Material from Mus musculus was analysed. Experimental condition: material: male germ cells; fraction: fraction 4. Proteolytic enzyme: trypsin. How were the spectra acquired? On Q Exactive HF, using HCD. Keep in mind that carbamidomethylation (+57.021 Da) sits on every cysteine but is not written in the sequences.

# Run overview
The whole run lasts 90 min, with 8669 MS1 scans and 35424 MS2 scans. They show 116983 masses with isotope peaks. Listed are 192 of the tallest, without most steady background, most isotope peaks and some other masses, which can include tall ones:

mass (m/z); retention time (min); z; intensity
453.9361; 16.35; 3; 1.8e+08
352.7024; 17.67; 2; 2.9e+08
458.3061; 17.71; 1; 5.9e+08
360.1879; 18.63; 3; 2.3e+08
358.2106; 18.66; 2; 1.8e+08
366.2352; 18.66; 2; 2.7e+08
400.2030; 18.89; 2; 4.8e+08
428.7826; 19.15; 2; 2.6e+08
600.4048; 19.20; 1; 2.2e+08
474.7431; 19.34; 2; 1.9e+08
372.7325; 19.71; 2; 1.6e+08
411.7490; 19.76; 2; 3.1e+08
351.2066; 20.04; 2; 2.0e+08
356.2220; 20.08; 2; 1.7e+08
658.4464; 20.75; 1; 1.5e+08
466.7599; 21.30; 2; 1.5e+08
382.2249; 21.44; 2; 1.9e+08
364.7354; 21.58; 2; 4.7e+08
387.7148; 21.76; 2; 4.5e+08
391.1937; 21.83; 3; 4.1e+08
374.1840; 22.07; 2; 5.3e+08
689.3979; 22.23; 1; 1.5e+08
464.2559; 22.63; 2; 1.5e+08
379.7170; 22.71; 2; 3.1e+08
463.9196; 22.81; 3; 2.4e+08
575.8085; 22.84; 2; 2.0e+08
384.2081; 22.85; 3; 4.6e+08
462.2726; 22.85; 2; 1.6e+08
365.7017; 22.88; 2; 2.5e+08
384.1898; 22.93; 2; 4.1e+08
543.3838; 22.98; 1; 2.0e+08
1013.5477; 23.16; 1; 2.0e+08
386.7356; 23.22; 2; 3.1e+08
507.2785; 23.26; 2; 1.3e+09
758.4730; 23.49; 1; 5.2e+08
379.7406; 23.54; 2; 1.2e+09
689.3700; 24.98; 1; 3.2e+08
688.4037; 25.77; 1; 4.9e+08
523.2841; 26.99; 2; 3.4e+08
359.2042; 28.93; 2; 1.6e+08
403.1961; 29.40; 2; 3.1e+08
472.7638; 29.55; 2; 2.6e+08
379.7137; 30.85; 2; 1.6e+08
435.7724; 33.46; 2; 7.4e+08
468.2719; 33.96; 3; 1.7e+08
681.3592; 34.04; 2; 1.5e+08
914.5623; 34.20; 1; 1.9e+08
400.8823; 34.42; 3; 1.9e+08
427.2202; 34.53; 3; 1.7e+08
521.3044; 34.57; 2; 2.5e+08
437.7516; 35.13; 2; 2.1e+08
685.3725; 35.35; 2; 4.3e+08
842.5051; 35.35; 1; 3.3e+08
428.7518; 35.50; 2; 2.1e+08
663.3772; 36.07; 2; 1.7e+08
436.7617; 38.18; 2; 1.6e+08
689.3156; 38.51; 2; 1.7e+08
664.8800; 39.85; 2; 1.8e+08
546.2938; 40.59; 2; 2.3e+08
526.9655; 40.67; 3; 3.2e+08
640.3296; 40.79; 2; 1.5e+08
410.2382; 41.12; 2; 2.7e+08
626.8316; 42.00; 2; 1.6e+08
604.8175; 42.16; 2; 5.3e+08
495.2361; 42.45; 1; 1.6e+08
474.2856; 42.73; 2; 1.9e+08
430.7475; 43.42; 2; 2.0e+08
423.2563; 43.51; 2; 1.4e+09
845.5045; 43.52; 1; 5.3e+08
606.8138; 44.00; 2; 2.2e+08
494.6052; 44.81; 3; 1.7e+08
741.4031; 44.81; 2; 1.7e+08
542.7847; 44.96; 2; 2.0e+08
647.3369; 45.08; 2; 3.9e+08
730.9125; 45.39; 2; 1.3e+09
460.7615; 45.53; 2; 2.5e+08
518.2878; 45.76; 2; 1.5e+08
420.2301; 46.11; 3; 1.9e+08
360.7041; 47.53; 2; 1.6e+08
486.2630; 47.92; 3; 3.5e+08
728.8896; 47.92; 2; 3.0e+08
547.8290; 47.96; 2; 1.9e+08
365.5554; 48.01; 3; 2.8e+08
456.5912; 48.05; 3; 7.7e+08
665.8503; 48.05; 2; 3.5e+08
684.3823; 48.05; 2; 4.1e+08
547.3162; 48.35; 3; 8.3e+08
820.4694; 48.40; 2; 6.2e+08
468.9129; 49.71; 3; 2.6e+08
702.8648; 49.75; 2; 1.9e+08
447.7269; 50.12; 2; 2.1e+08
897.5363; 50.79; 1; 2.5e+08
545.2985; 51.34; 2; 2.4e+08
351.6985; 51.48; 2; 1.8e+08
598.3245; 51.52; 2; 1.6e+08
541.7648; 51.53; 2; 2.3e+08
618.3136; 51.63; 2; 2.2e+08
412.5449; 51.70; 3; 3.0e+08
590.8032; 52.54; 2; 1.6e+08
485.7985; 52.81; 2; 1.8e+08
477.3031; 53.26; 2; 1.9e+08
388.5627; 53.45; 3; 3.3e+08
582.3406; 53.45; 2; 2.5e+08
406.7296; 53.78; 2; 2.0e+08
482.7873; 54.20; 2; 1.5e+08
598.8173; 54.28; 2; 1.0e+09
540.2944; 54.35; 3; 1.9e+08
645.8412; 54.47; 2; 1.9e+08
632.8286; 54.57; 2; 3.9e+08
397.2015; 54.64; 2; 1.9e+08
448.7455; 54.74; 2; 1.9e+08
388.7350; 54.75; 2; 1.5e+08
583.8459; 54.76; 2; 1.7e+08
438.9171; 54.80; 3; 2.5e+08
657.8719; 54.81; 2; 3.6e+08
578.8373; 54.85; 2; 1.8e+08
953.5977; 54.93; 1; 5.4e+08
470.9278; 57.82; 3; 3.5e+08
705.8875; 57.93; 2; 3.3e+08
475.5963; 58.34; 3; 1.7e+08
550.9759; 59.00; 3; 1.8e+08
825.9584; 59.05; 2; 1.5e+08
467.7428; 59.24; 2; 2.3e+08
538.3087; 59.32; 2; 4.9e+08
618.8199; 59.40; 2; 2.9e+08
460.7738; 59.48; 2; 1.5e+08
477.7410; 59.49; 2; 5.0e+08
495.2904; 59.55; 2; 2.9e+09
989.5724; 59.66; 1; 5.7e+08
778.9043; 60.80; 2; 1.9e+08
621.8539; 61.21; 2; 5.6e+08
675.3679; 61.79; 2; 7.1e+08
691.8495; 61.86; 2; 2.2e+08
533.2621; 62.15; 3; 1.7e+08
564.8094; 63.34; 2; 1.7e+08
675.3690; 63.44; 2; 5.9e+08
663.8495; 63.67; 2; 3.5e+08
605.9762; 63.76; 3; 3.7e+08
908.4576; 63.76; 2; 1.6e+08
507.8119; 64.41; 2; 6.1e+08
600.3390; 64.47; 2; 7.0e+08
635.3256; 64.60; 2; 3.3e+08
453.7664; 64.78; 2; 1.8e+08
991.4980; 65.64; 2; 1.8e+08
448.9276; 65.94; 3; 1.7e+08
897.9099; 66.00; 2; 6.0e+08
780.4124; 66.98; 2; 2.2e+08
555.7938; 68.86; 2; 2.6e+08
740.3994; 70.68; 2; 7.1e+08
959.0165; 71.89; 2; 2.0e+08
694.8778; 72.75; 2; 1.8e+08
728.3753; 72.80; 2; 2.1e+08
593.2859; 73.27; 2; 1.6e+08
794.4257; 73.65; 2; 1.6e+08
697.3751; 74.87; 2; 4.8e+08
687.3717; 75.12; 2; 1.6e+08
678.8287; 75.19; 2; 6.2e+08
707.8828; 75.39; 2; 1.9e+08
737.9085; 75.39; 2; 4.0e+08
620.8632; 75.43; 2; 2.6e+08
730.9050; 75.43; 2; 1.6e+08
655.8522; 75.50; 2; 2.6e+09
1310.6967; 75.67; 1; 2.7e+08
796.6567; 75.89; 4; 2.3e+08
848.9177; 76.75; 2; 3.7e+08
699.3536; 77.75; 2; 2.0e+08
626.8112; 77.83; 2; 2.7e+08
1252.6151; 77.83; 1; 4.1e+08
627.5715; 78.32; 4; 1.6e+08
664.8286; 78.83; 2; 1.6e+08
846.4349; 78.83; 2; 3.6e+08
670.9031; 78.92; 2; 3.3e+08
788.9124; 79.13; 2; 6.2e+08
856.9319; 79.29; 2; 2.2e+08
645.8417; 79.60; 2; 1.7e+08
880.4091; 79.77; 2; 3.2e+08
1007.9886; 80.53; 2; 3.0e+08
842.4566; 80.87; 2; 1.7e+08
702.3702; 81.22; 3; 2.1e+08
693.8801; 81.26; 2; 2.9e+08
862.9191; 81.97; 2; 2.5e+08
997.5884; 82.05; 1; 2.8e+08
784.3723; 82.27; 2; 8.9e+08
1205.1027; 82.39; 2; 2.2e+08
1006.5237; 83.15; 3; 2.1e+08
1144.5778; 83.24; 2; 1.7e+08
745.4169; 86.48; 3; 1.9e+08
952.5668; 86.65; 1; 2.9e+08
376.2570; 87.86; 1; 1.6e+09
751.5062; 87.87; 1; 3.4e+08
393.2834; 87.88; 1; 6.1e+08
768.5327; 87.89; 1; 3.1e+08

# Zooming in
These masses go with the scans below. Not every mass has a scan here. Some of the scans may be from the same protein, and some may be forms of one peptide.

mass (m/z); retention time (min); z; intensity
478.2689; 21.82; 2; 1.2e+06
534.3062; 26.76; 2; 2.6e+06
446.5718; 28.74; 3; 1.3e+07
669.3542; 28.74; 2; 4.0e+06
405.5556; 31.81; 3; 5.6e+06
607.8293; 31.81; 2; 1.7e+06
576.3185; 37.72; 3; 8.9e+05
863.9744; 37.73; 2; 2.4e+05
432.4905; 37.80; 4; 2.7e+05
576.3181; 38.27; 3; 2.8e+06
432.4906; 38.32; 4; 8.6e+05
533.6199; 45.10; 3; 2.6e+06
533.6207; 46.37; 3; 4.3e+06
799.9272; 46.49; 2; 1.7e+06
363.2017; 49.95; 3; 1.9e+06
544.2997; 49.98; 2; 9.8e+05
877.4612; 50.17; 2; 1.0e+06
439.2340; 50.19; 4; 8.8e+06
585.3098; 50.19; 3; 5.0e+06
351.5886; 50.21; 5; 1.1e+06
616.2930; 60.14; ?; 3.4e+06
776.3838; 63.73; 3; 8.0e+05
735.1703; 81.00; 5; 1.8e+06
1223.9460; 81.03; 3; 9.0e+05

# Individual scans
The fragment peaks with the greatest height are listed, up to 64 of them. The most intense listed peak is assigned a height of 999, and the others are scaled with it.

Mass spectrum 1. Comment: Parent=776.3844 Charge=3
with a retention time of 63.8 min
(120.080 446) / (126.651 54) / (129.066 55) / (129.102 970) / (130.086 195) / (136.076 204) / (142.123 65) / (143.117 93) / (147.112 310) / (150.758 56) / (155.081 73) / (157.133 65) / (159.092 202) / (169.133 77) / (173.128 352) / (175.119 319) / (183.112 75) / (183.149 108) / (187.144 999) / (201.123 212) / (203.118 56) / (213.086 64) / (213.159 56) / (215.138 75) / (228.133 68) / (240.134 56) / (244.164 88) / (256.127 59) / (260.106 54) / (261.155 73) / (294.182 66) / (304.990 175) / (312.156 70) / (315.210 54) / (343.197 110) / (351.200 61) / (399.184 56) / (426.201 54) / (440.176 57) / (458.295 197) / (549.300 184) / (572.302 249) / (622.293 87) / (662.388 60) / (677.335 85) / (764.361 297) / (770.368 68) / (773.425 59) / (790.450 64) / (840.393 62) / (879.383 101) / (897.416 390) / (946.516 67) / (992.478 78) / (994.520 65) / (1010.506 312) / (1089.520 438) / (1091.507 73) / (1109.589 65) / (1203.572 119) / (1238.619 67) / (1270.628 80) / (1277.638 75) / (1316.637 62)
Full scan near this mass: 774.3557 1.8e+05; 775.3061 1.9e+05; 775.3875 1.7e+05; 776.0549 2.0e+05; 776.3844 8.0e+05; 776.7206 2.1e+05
Hits: {"HQDLQFAGILNPLDSPHHMR selected as M+1": 0.99}
Source protein: 28S rRNA (uridine-N(3))-methyltransferase (Spout1, Q3UHX9)
Ions assigned:
y1+ 175.119
y5+ 677.335
y6+ 764.361
y7+ 879.383
y8+ 992.478
y9+ 1089.520
y10+ 1203.572
y11+ 1316.637
b5+ 622.293
b7+ 840.393
b8+ 897.416
b9+ 1010.506
precursor-NH3+++ 770.368
immonium F 120.080

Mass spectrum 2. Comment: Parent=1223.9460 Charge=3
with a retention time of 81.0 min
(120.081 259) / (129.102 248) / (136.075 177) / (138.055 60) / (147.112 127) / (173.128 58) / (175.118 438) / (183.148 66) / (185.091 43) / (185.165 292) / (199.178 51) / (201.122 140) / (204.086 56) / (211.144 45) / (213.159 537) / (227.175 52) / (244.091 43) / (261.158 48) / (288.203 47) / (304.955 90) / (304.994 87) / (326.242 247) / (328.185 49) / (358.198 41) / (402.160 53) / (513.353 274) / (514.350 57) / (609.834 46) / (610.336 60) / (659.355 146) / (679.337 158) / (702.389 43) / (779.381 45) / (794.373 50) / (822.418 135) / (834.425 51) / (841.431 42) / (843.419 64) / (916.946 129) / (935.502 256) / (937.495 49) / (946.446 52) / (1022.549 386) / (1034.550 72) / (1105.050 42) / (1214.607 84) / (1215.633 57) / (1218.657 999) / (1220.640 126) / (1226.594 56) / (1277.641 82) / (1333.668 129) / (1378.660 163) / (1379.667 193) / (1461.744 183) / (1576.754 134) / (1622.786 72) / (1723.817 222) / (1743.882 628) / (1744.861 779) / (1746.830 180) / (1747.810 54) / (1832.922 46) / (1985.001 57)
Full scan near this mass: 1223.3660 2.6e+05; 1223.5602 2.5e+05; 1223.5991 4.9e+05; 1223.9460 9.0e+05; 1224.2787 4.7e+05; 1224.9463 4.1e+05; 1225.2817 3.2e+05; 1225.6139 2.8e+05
Hits: {"VLIVDWDVHHGQGTQFIFDQDPSVLYFSIHR selected as M+1": 0.99}
Source protein: Protein deacetylase HDAC6 (Hdac6, Q9Z2V5)
Ions assigned:
y1+ 175.118
y5+ 659.355
y6+ 822.418
y7+ 935.502
y10+ 1218.657
y10++ 609.834
y11+ 1333.668
y12+ 1461.744
y13+ 1576.754
y14+ 1723.817
b2+ 213.159
b3+ 326.242
b7+ 841.431
b10+ 1214.607
b14++ 779.381
b15++ 843.419
b16+ 1832.922
b16++ 916.946
b28++ 1622.786
b15-H2O++ 834.425
a2+ 185.165
internal SI-CO 173.128
internal PS 185.091
internal LI-CO 199.178
internal SI 201.122
internal LI 227.175
internal DQ 244.091
internal FI 261.158
internal IVD 328.185
immonium F 120.081
immonium Y 136.075
y10++ isotope 610.336

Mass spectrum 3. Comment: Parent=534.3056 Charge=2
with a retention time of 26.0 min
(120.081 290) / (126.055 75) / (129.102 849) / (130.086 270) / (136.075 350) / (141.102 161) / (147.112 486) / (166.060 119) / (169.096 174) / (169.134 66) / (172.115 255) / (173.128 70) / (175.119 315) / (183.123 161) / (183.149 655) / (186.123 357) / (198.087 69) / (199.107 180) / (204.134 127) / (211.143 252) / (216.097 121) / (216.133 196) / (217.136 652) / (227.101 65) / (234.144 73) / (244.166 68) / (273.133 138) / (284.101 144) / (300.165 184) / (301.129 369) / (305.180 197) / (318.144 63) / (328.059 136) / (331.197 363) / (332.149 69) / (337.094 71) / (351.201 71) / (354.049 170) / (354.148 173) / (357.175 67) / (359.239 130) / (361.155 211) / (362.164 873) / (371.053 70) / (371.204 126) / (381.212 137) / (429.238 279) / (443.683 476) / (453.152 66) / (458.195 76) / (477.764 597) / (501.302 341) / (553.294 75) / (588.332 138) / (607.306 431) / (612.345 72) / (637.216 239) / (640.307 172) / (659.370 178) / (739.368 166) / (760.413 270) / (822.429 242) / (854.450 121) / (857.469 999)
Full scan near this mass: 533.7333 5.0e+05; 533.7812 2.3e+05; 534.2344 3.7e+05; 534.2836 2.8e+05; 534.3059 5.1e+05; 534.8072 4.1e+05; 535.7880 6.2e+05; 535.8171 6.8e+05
Hits: {"LPPTASPVSAK": 0.98}
Source protein: Protein deacetylase HDAC6 (Hdac6, Q9Z2V5)
Ions assigned:
y1+ 147.112
y3+ 305.180
y5+ 501.302
y6+ 588.332
y7+ 659.370
y8+ 760.413
y9+ 857.469
y9++ 429.238
y10++ 477.764
b2+ 211.143
y1-H2O+ 129.102
y1-NH3+ 130.086
a2+ 183.149
internal PTAS 357.175
internal PTASPV 553.294

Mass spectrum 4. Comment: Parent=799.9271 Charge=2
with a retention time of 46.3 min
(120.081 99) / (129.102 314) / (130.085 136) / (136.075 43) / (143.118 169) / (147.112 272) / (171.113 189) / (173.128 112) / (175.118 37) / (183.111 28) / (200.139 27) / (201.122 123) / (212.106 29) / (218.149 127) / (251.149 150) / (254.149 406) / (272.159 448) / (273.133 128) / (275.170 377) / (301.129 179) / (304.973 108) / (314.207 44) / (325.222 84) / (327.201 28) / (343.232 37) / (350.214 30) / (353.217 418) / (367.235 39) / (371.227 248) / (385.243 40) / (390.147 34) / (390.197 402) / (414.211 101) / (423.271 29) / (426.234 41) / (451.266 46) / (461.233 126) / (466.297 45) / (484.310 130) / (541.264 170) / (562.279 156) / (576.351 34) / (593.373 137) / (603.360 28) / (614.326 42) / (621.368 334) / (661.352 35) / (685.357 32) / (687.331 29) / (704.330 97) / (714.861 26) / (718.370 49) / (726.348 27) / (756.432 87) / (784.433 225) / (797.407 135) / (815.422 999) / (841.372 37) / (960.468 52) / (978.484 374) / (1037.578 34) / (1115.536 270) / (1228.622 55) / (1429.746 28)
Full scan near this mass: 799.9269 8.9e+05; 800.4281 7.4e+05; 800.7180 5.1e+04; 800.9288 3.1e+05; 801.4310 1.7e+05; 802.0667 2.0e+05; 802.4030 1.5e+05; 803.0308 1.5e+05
Hits: {"AVTVLHYPGVTAN(+0.98)GAK": 0.99}
Source protein: Cbp/p300-interacting transactivator 1 (Cited1, P97769)
Ions assigned:
y1+ 147.112
y2+ 218.149
y3+ 275.170
y4+ 390.197
y5+ 461.233
y6+ 562.279
y7+ 661.352
y8+ 718.370
y9+ 815.422
y10+ 978.484
y11+ 1115.536
y12+ 1228.622
b2+ 171.113
b3+ 272.159
b4+ 371.227
b5+ 484.310
b6+ 621.368
b7+ 784.433
b10+ 1037.578
y1-H2O+ 129.102
y1-NH3+ 130.085
y2-H2O+ 200.139
y2-NH3+ 201.122
y9-H2O+ 797.407
y10-H2O+ 960.468
b3-H2O+ 254.149
b4-H2O+ 353.217
b5-H2O+ 466.297
b6-H2O+ 603.360
a2+ 143.118
a4+ 343.232
a6+ 593.373
a7+ 756.432
internal LH 251.149
internal HY-CO 273.133
internal HY 301.129
internal TVL 314.207
internal VLH 350.214
internal LHY 414.211
internal PGVTA 426.234
internal TVLH 451.266
immonium Y 136.075

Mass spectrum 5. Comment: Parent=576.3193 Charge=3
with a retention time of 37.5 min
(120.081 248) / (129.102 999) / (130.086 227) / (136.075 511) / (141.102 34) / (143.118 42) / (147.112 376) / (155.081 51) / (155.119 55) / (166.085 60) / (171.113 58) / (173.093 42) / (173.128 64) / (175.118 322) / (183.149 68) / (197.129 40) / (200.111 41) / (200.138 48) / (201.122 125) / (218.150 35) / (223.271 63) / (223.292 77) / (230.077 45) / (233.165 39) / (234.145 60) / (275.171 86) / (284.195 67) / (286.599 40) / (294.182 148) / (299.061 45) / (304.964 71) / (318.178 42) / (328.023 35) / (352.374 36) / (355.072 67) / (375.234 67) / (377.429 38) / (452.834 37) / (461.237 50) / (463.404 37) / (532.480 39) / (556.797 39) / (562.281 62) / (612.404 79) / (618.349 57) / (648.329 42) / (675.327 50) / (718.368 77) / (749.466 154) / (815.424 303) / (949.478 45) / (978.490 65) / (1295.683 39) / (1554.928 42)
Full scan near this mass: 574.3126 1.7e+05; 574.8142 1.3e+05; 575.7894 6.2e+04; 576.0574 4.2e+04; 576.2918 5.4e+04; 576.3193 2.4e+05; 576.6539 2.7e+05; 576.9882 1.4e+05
Against scan 4, the neutral mass is about 128.10 Da heavier. Recurring here: scan 4's y1+, y2+, y3+, y5+, y6+, y8+, y9+ and y10+. Shifted by that mass: that scan's b5+ to 612.404 (b6+ here), b6+ to 749.466 (b7+ here).
Hits: {"KAVTVLHYPGVTAN(+0.98)GAK": 0.95}
Source protein: Cbp/p300-interacting transactivator 1 (Cited1, P97769)
Ions assigned:
y1+ 147.112
y2+ 218.150
y3+ 275.171
y5+ 461.237
y6+ 562.281
y8+ 718.368
y9+ 815.424
y10+ 978.490
b2+ 200.138
b6+ 612.404
b7+ 749.466
b7++ 375.234
y1-H2O+ 129.102
y1-NH3+ 130.086
y2-NH3+ 201.122
b3-H2O++ 141.102
internal AV-CO 143.118
internal PG 155.081
internal AV 171.113
internal TA 173.093
immonium Y 136.075

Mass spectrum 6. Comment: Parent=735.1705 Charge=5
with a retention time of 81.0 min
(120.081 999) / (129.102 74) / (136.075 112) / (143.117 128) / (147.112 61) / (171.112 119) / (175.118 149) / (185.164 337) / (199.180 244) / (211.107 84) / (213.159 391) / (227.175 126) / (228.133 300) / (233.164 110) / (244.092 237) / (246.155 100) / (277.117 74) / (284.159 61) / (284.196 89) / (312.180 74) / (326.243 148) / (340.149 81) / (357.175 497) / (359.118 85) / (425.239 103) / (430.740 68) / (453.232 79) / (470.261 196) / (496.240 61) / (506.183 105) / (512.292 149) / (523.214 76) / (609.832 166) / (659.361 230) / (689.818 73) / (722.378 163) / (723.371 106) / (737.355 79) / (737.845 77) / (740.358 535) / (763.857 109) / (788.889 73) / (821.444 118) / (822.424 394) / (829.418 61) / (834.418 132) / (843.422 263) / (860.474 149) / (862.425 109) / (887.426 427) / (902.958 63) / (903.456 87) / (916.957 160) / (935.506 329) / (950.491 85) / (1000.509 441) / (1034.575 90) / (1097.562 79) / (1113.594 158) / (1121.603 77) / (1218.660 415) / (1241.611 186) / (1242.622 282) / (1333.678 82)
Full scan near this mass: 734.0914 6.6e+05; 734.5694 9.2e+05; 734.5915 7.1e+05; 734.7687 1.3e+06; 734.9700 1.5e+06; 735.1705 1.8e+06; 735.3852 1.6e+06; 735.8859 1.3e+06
Hits: {"VLIVDWDVHHGQGTQFIFDQDPSVLYFSIHR selected as M+3": 0.99}
Source protein: Protein deacetylase HDAC6 (Hdac6, Q9Z2V5)
Ions assigned:
y1+ 175.118
y2+ 312.180
y4+ 512.292
y5+ 659.361
y6+ 822.424
y7+ 935.506
y8+ 1034.575
y9+ 1121.603
y10+ 1218.660
y10++ 609.832
y11+ 1333.678
y13++ 788.889
y14++ 862.425
b2+ 213.159
b3+ 326.243
b15++ 843.422
b16++ 916.957
b15-H2O++ 834.418
a2+ 185.164
internal LI-CO 199.180
internal LI 227.175
internal DQ 244.092
internal PSV 284.159
internal DQD 359.118
internal FDQD 506.183
immonium F 120.081
immonium Y 136.075

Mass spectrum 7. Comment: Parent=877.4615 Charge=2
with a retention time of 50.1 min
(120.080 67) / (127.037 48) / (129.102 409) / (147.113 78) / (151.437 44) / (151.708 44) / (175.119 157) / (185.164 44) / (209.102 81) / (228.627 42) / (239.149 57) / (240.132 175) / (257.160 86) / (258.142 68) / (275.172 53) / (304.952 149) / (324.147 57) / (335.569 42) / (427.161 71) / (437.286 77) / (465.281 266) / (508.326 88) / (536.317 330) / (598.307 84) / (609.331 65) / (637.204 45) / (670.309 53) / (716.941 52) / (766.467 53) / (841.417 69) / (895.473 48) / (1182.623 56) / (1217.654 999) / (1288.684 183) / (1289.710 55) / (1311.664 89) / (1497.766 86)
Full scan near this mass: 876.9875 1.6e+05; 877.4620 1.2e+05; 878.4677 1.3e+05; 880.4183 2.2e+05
Hits: {"KQSVEDILKDHWQK": 0.99}
Source protein: Phosphoglucomutase-1 (Pgm1, Q9D0F9)
Ions assigned:
y1+ 147.113
y2+ 275.172
y4+ 598.307
y9+ 1182.623
y10+ 1311.664
y12+ 1497.766
b2+ 257.160
y1-H2O+ 129.102
y2-NH3+ 258.142
b2-H2O+ 239.149
b2-NH3+ 240.132
b6-NH3+ 670.309

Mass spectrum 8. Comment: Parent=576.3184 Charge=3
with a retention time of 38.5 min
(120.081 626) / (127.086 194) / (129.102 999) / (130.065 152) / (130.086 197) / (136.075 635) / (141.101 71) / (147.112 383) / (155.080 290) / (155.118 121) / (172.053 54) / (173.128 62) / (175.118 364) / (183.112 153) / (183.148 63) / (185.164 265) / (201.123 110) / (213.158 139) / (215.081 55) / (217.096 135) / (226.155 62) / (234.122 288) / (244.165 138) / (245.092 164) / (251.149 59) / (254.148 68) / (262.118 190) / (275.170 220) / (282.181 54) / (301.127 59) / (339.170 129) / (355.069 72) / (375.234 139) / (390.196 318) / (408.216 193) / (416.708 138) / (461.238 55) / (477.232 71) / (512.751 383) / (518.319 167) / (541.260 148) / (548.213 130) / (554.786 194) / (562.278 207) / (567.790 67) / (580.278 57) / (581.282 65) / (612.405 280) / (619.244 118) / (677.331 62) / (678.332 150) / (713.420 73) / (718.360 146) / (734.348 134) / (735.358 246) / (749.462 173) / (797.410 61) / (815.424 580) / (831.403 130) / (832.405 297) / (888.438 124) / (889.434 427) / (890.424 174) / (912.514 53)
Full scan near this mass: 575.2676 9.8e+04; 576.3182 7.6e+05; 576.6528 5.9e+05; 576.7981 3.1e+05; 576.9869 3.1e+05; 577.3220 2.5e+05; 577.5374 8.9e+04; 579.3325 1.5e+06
Same precursor as scan 5. Recurring here: that scan's b7+, b7++, y1+, y3+, y5+, y6+, y8+ and y9+.
Hits: {"KAVTVLHYPGVTAN(+0.98)GAK": 0.99}
Source protein: Cbp/p300-interacting transactivator 1 (Cited1, P97769)
Ions assigned:
y1+ 147.112
y3+ 275.170
y4+ 390.196
y5+ 461.238
y6+ 562.278
y8+ 718.360
y9+ 815.424
y9++ 408.216
b6+ 612.405
b7+ 749.462
b7++ 375.234
b8+ 912.514
y1-H2O+ 129.102
y1-NH3+ 130.086
y2-NH3+ 201.123
y9-H2O+ 797.410
b2-NH3+ 183.112
b3-NH3+ 282.181
b3-H2O++ 141.101
internal PGV 254.148
internal PGVTAN(+0.98) 541.260
immonium Y 136.075

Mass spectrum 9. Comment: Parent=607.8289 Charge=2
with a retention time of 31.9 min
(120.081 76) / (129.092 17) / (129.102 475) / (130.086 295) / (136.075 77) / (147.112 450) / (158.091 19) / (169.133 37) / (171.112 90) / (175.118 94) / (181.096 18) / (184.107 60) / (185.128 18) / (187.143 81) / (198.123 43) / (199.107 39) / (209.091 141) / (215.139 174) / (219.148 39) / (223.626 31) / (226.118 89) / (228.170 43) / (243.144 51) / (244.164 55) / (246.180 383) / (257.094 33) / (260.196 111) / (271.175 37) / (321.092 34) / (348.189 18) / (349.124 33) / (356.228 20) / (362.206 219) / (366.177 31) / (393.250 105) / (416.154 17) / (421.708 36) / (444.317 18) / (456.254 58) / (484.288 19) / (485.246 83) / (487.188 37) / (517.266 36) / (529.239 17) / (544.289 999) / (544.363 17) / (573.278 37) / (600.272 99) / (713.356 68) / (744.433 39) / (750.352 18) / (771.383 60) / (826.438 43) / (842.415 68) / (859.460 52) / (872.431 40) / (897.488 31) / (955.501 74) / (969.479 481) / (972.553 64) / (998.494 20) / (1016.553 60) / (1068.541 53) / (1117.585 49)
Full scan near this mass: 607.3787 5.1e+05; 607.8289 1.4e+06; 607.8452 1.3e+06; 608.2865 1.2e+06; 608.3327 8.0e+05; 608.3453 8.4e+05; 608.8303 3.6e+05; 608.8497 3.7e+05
Hits: {"PTMSRPALDVK": 0.98}
Source protein: Cbp/p300-interacting transactivator 1 (Cited1, P97769)
Ions assigned:
y1+ 147.112
y2+ 246.180
y9+ 1016.553
b2+ 199.107
b5+ 573.278
b9+ 969.479
b9++ 485.246
b10+ 1068.541
y1-H2O+ 129.102
y1-NH3+ 130.086
y2-H2O+ 228.170
b2-H2O+ 181.096
a2+ 171.112

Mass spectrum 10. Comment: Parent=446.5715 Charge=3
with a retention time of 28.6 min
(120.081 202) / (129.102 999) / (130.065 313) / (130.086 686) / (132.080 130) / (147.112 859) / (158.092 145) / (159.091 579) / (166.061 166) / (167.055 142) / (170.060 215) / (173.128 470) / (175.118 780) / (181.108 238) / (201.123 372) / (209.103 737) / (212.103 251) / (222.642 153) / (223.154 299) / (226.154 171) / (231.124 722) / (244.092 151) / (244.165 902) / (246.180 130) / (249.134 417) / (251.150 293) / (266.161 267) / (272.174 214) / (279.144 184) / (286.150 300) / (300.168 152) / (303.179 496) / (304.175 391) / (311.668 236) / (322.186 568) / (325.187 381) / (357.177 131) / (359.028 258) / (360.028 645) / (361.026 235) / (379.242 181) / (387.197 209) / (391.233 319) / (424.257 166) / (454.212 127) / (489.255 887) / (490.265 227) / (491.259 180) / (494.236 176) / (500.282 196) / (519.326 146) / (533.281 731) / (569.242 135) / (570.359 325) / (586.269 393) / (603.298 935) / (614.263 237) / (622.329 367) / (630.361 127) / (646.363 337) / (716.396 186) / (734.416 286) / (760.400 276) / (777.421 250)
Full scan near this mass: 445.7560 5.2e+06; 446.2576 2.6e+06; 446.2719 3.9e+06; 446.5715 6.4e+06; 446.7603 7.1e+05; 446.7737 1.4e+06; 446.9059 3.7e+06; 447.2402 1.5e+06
Hits: {"KHIQDLNWQR": 0.99}
Source protein: Pre-mRNA-splicing factor SPF27 (Bcas2, Q9D287)
Ions assigned:
y1+ 175.118
y2+ 303.179
y3+ 489.255
y4+ 603.298
b2+ 266.161
b3+ 379.242
b5+ 622.329
b5++ 311.668
y1-NH3+ 158.092
y2-NH3+ 286.150
y4-NH3+ 586.269
b2-NH3+ 249.134
internal IQD 357.177
internal HIQD 494.236
immonium W 159.091

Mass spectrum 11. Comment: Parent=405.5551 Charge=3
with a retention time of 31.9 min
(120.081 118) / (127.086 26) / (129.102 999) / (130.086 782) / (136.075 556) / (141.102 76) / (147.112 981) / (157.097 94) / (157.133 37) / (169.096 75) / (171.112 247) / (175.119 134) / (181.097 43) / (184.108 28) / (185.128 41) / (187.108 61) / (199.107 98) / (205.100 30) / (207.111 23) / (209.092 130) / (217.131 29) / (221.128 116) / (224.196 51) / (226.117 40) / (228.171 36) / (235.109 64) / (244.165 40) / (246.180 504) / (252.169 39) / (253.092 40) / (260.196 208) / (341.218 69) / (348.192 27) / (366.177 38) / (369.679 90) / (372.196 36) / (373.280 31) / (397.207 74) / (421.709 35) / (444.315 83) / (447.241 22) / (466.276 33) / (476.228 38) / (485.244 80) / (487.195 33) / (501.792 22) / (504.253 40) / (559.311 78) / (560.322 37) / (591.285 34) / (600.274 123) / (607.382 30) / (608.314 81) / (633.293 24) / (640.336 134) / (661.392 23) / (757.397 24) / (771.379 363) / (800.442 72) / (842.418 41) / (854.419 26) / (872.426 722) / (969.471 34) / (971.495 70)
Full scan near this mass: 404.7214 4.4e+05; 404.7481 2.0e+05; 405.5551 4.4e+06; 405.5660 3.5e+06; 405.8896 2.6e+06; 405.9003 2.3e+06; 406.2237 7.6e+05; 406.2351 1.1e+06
Same neutral mass as scan 9, at another charge and at about the same time. Shared peaks include scan 9's b2+, b9+, b9++, y1+ and y2+.
Hits: {"PTMSRPALDVK": 0.90}
Source protein: Cbp/p300-interacting transactivator 1 (Cited1, P97769)
Ions assigned:
y1+ 147.112
y2+ 246.180
b2+ 199.107
b9+ 969.471
b9++ 485.244
y1-H2O+ 129.102
y1-NH3+ 130.086
y2-H2O+ 228.171
b2-H2O+ 181.097
a2+ 171.112
internal PALD 397.207
internal TMSR 476.228

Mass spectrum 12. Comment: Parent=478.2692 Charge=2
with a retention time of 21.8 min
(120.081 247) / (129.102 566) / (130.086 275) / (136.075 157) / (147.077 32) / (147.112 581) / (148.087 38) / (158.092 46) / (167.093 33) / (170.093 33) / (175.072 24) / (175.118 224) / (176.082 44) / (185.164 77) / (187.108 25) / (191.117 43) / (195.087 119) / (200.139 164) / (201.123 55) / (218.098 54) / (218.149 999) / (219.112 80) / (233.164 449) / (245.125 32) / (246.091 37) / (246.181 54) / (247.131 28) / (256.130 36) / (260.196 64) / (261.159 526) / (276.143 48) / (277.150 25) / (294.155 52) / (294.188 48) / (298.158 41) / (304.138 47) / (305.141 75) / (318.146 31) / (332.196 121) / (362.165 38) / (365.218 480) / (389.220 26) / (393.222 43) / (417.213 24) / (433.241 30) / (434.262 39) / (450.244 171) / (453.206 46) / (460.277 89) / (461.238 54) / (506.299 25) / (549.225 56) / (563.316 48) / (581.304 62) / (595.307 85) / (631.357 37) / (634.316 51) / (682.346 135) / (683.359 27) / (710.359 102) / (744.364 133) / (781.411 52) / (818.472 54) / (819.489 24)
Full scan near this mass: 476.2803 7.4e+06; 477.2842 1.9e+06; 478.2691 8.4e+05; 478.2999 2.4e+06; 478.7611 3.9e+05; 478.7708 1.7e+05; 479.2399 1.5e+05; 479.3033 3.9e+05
Hits: {"HGVVGPYVK": 0.99}
Source protein: Phosphoglucomutase-1 (Pgm1, Q9D0F9)
Ions assigned:
y1+ 147.112
y2+ 246.181
y4+ 506.299
y5+ 563.316
y8+ 818.472
b2+ 195.087
b3+ 294.155
b4+ 393.222
b5+ 450.244
b7+ 710.359
y1-H2O+ 129.102
y1-NH3+ 130.086
b3-H2O+ 276.143
a2+ 167.093
internal GPY 318.146
internal VGPY 417.213
immonium Y 136.075

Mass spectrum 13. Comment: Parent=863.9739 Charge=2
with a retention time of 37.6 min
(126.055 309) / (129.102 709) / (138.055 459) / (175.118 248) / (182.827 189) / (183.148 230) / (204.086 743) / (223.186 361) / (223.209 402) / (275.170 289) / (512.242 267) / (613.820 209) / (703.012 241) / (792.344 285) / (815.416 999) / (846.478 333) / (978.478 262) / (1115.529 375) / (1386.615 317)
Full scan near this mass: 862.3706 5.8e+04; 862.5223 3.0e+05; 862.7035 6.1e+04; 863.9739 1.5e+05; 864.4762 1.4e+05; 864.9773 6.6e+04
Same neutral mass as scan 5, in a different charge state and at about the same time. Recurring here: that scan's y3+, y9+ and y10+.
Hits: {"KAVTVLHYPGVTAN(+0.98)GAK": 0.70}
Source protein: Cbp/p300-interacting transactivator 1 (Cited1, P97769), if the peptide is right
Ions assigned:
y3+ 275.170
y9+ 815.416
y10+ 978.478
y11+ 1115.529
y1-H2O+ 129.102

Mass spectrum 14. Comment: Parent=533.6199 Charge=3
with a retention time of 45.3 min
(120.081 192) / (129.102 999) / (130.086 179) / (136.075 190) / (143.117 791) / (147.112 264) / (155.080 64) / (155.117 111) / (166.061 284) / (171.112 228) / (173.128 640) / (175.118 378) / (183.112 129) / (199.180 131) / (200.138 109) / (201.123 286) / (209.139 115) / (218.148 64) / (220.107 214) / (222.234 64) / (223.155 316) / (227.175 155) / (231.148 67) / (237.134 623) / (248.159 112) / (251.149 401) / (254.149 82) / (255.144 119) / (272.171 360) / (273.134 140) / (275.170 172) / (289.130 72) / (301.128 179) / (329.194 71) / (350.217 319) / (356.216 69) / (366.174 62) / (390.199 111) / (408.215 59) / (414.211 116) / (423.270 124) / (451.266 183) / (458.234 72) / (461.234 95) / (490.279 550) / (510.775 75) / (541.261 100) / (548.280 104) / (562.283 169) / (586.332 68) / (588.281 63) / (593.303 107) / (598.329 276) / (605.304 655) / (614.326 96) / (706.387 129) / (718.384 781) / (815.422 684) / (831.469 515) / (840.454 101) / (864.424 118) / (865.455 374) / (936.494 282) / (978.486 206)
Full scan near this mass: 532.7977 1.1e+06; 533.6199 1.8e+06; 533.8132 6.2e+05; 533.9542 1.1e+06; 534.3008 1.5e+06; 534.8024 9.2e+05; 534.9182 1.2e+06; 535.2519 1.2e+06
Same neutral mass as scan 4, in a different charge state. Recurring here: that scan's y1+, y2+, y3+, y4+, y5+, y6+, y9+ and y10+.
Hits: {"AVTVLHYPGVTAN(+0.98)GAK": 0.99}
Source protein: Cbp/p300-interacting transactivator 1 (Cited1, P97769)
Ions assigned:
y1+ 147.112
y2+ 218.148
y3+ 275.170
y4+ 390.199
y5+ 461.234
y6+ 562.283
y9+ 815.422
y9++ 408.215
y10+ 978.486
b2+ 171.112
y1-H2O+ 129.102
y1-NH3+ 130.086
y2-H2O+ 200.138
y2-NH3+ 201.123
y6-NH3++ 273.134
b3-H2O+ 254.149
a2+ 143.117
internal VLH 350.217
internal LHY 414.211
internal TVLH 451.266
internal PGVTAN(+0.98) 541.261
immonium Y 136.075

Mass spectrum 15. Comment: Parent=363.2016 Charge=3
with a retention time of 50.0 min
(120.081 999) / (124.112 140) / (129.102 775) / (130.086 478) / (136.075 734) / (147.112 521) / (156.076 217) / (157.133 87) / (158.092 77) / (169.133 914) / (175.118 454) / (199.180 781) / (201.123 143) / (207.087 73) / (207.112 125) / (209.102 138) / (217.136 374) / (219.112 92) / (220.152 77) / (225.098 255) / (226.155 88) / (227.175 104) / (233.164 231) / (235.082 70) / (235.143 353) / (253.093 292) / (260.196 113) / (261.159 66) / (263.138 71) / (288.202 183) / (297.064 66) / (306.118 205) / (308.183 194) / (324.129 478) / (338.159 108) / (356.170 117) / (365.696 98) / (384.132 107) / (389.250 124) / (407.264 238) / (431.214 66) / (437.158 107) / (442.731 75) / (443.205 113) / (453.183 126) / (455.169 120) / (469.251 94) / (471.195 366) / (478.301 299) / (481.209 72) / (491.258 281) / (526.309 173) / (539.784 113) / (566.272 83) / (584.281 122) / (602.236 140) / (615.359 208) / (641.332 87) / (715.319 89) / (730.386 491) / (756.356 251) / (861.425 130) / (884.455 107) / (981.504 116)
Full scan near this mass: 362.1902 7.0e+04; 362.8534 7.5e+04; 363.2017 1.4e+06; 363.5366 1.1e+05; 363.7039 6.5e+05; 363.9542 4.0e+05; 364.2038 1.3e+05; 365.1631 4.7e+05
Hits: {"LLMN(+0.98)HAFIK": 0.99}
Source protein: Dual specificity mitogen-activated protein kinase kinase 2 (Map2k2, Q63932)
Ions assigned:
y1+ 147.112
y2+ 260.196
y3+ 407.264
y4+ 478.301
y5+ 615.359
y5++ 308.183
y6+ 730.386
y6++ 365.696
y7+ 861.425
y7++ 431.214
b2+ 227.175
y1-H2O+ 129.102
y1-NH3+ 130.086
a2+ 199.180
internal N(+0.98)HA 324.129
internal HAF 356.170
internal MN(+0.98)H 384.132
internal MN(+0.98)HA 455.169
internal HAFI 469.251
internal N(+0.98)HAF 471.195
immonium F 120.081

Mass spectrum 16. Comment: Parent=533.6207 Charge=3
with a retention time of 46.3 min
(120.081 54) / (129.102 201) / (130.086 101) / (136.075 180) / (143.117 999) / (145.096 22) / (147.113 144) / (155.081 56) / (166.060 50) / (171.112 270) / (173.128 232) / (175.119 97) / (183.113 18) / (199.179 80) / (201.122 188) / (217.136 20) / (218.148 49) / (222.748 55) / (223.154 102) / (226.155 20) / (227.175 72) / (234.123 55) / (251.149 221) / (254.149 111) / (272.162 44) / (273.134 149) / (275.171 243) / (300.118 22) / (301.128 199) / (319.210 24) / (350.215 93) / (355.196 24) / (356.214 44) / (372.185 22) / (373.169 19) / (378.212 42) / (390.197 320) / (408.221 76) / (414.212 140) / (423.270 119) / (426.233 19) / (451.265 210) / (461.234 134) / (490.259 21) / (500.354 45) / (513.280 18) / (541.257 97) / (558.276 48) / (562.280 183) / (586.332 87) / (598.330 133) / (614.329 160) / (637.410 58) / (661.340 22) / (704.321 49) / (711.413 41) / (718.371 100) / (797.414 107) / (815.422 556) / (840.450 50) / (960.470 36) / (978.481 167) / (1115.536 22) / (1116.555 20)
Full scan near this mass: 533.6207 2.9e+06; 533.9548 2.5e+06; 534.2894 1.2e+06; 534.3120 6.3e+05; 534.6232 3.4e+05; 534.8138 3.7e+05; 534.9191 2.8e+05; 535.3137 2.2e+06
Same neutral mass as scan 4, at another charge and at about the same time. Shared peaks include scan 4's y4+, y5+, y6+, y7+, y8+, y9+, y10+ and y11+.
Hits: {"AVTVLHYPGVTAN(+0.98)GAK": 0.99}
Source protein: Cbp/p300-interacting transactivator 1 (Cited1, P97769)
Ions assigned:
y1+ 147.113
y2+ 218.148
y3+ 275.171
y4+ 390.197
y5+ 461.234
y6+ 562.280
y7+ 661.340
y8+ 718.371
y9+ 815.422
y9++ 408.221
y10+ 978.481
y11+ 1115.536
y11++ 558.276
b2+ 171.112
b3+ 272.162
y1-H2O+ 129.102
y1-NH3+ 130.086
y2-NH3+ 201.122
y4-H2O+ 372.185
y4-NH3+ 373.169
y6-NH3++ 273.134
y9-H2O+ 797.414
y10-H2O+ 960.470
b3-H2O+ 254.149
a2+ 143.117
internal PG 155.081
internal LH-CO 223.154
internal LH 251.149
internal HY 301.128
internal VLH 350.215
internal PGVT 355.196
internal LHY 414.212
internal PGVTA 426.233
internal TVLH 451.265
internal VLHY 513.280
internal PGVTAN(+0.98) 541.257
immonium Y 136.075

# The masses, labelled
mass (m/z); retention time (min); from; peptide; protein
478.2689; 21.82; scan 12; HGVVGPYVK; Pgm1
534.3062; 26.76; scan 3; LPPTASPVSAK; Hdac6
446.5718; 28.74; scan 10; KHIQDLNWQR; Bcas2
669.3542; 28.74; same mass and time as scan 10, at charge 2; KHIQDLNWQR; Bcas2
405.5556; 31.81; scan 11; PTMSRPALDVK; Cited1
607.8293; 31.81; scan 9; PTMSRPALDVK; Cited1
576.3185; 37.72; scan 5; KAVTVLHYPGVTAN(+0.98)GAK; Cited1
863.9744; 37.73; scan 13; KAVTVLHYPGVTAN(+0.98)GAK (uncertain); Cited1, if the peptide is right
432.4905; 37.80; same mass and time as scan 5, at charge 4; KAVTVLHYPGVTAN(+0.98)GAK; Cited1
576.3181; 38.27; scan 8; KAVTVLHYPGVTAN(+0.98)GAK; Cited1
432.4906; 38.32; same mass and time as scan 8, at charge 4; KAVTVLHYPGVTAN(+0.98)GAK; Cited1
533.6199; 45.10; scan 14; AVTVLHYPGVTAN(+0.98)GAK; Cited1
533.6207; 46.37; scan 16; AVTVLHYPGVTAN(+0.98)GAK; Cited1
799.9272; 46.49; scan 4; AVTVLHYPGVTAN(+0.98)GAK; Cited1
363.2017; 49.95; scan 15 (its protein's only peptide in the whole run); LLMN(+0.98)HAFIK; Map2k2 (rests on one peptide)
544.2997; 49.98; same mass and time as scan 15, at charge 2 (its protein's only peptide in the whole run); LLMN(+0.98)HAFIK; Map2k2 (rests on one peptide)
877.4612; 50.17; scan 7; KQSVEDILKDHWQK; Pgm1
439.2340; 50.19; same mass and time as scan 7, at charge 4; KQSVEDILKDHWQK; Pgm1
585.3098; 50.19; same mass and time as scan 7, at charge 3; KQSVEDILKDHWQK; Pgm1
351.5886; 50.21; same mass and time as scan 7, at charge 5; KQSVEDILKDHWQK; Pgm1
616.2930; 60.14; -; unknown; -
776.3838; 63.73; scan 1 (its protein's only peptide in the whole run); HQDLQFAGILNPLDSPHHMR selected as M+1; Spout1 (rests on one peptide)
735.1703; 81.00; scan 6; VLIVDWDVHHGQGTQFIFDQDPSVLYFSIHR selected as M+3; Hdac6
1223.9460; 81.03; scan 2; VLIVDWDVHHGQGTQFIFDQDPSVLYFSIHR selected as M+1; Hdac6

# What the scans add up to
- Scans 2, 3 and 6: 2 peptides of Protein deacetylase HDAC6 (Hdac6, Q9Z2V5). These scans cover residues 246-276 and 854-864 of its 1149 residues.
- Scans 4, 5, 8, 9, 11, 14 and 16: 3 peptides of Cbp/p300-interacting transactivator 1 (Cited1, P97769). These scans cover residues 2-12 and 40-56 of its 203 residues. Scan 13 may belong here too.
- Scans 7 and 12: 2 peptides of Phosphoglucomutase-1 (Pgm1, Q9D0F9). These scans cover residues 226-234 and 406-419 of its 562 residues.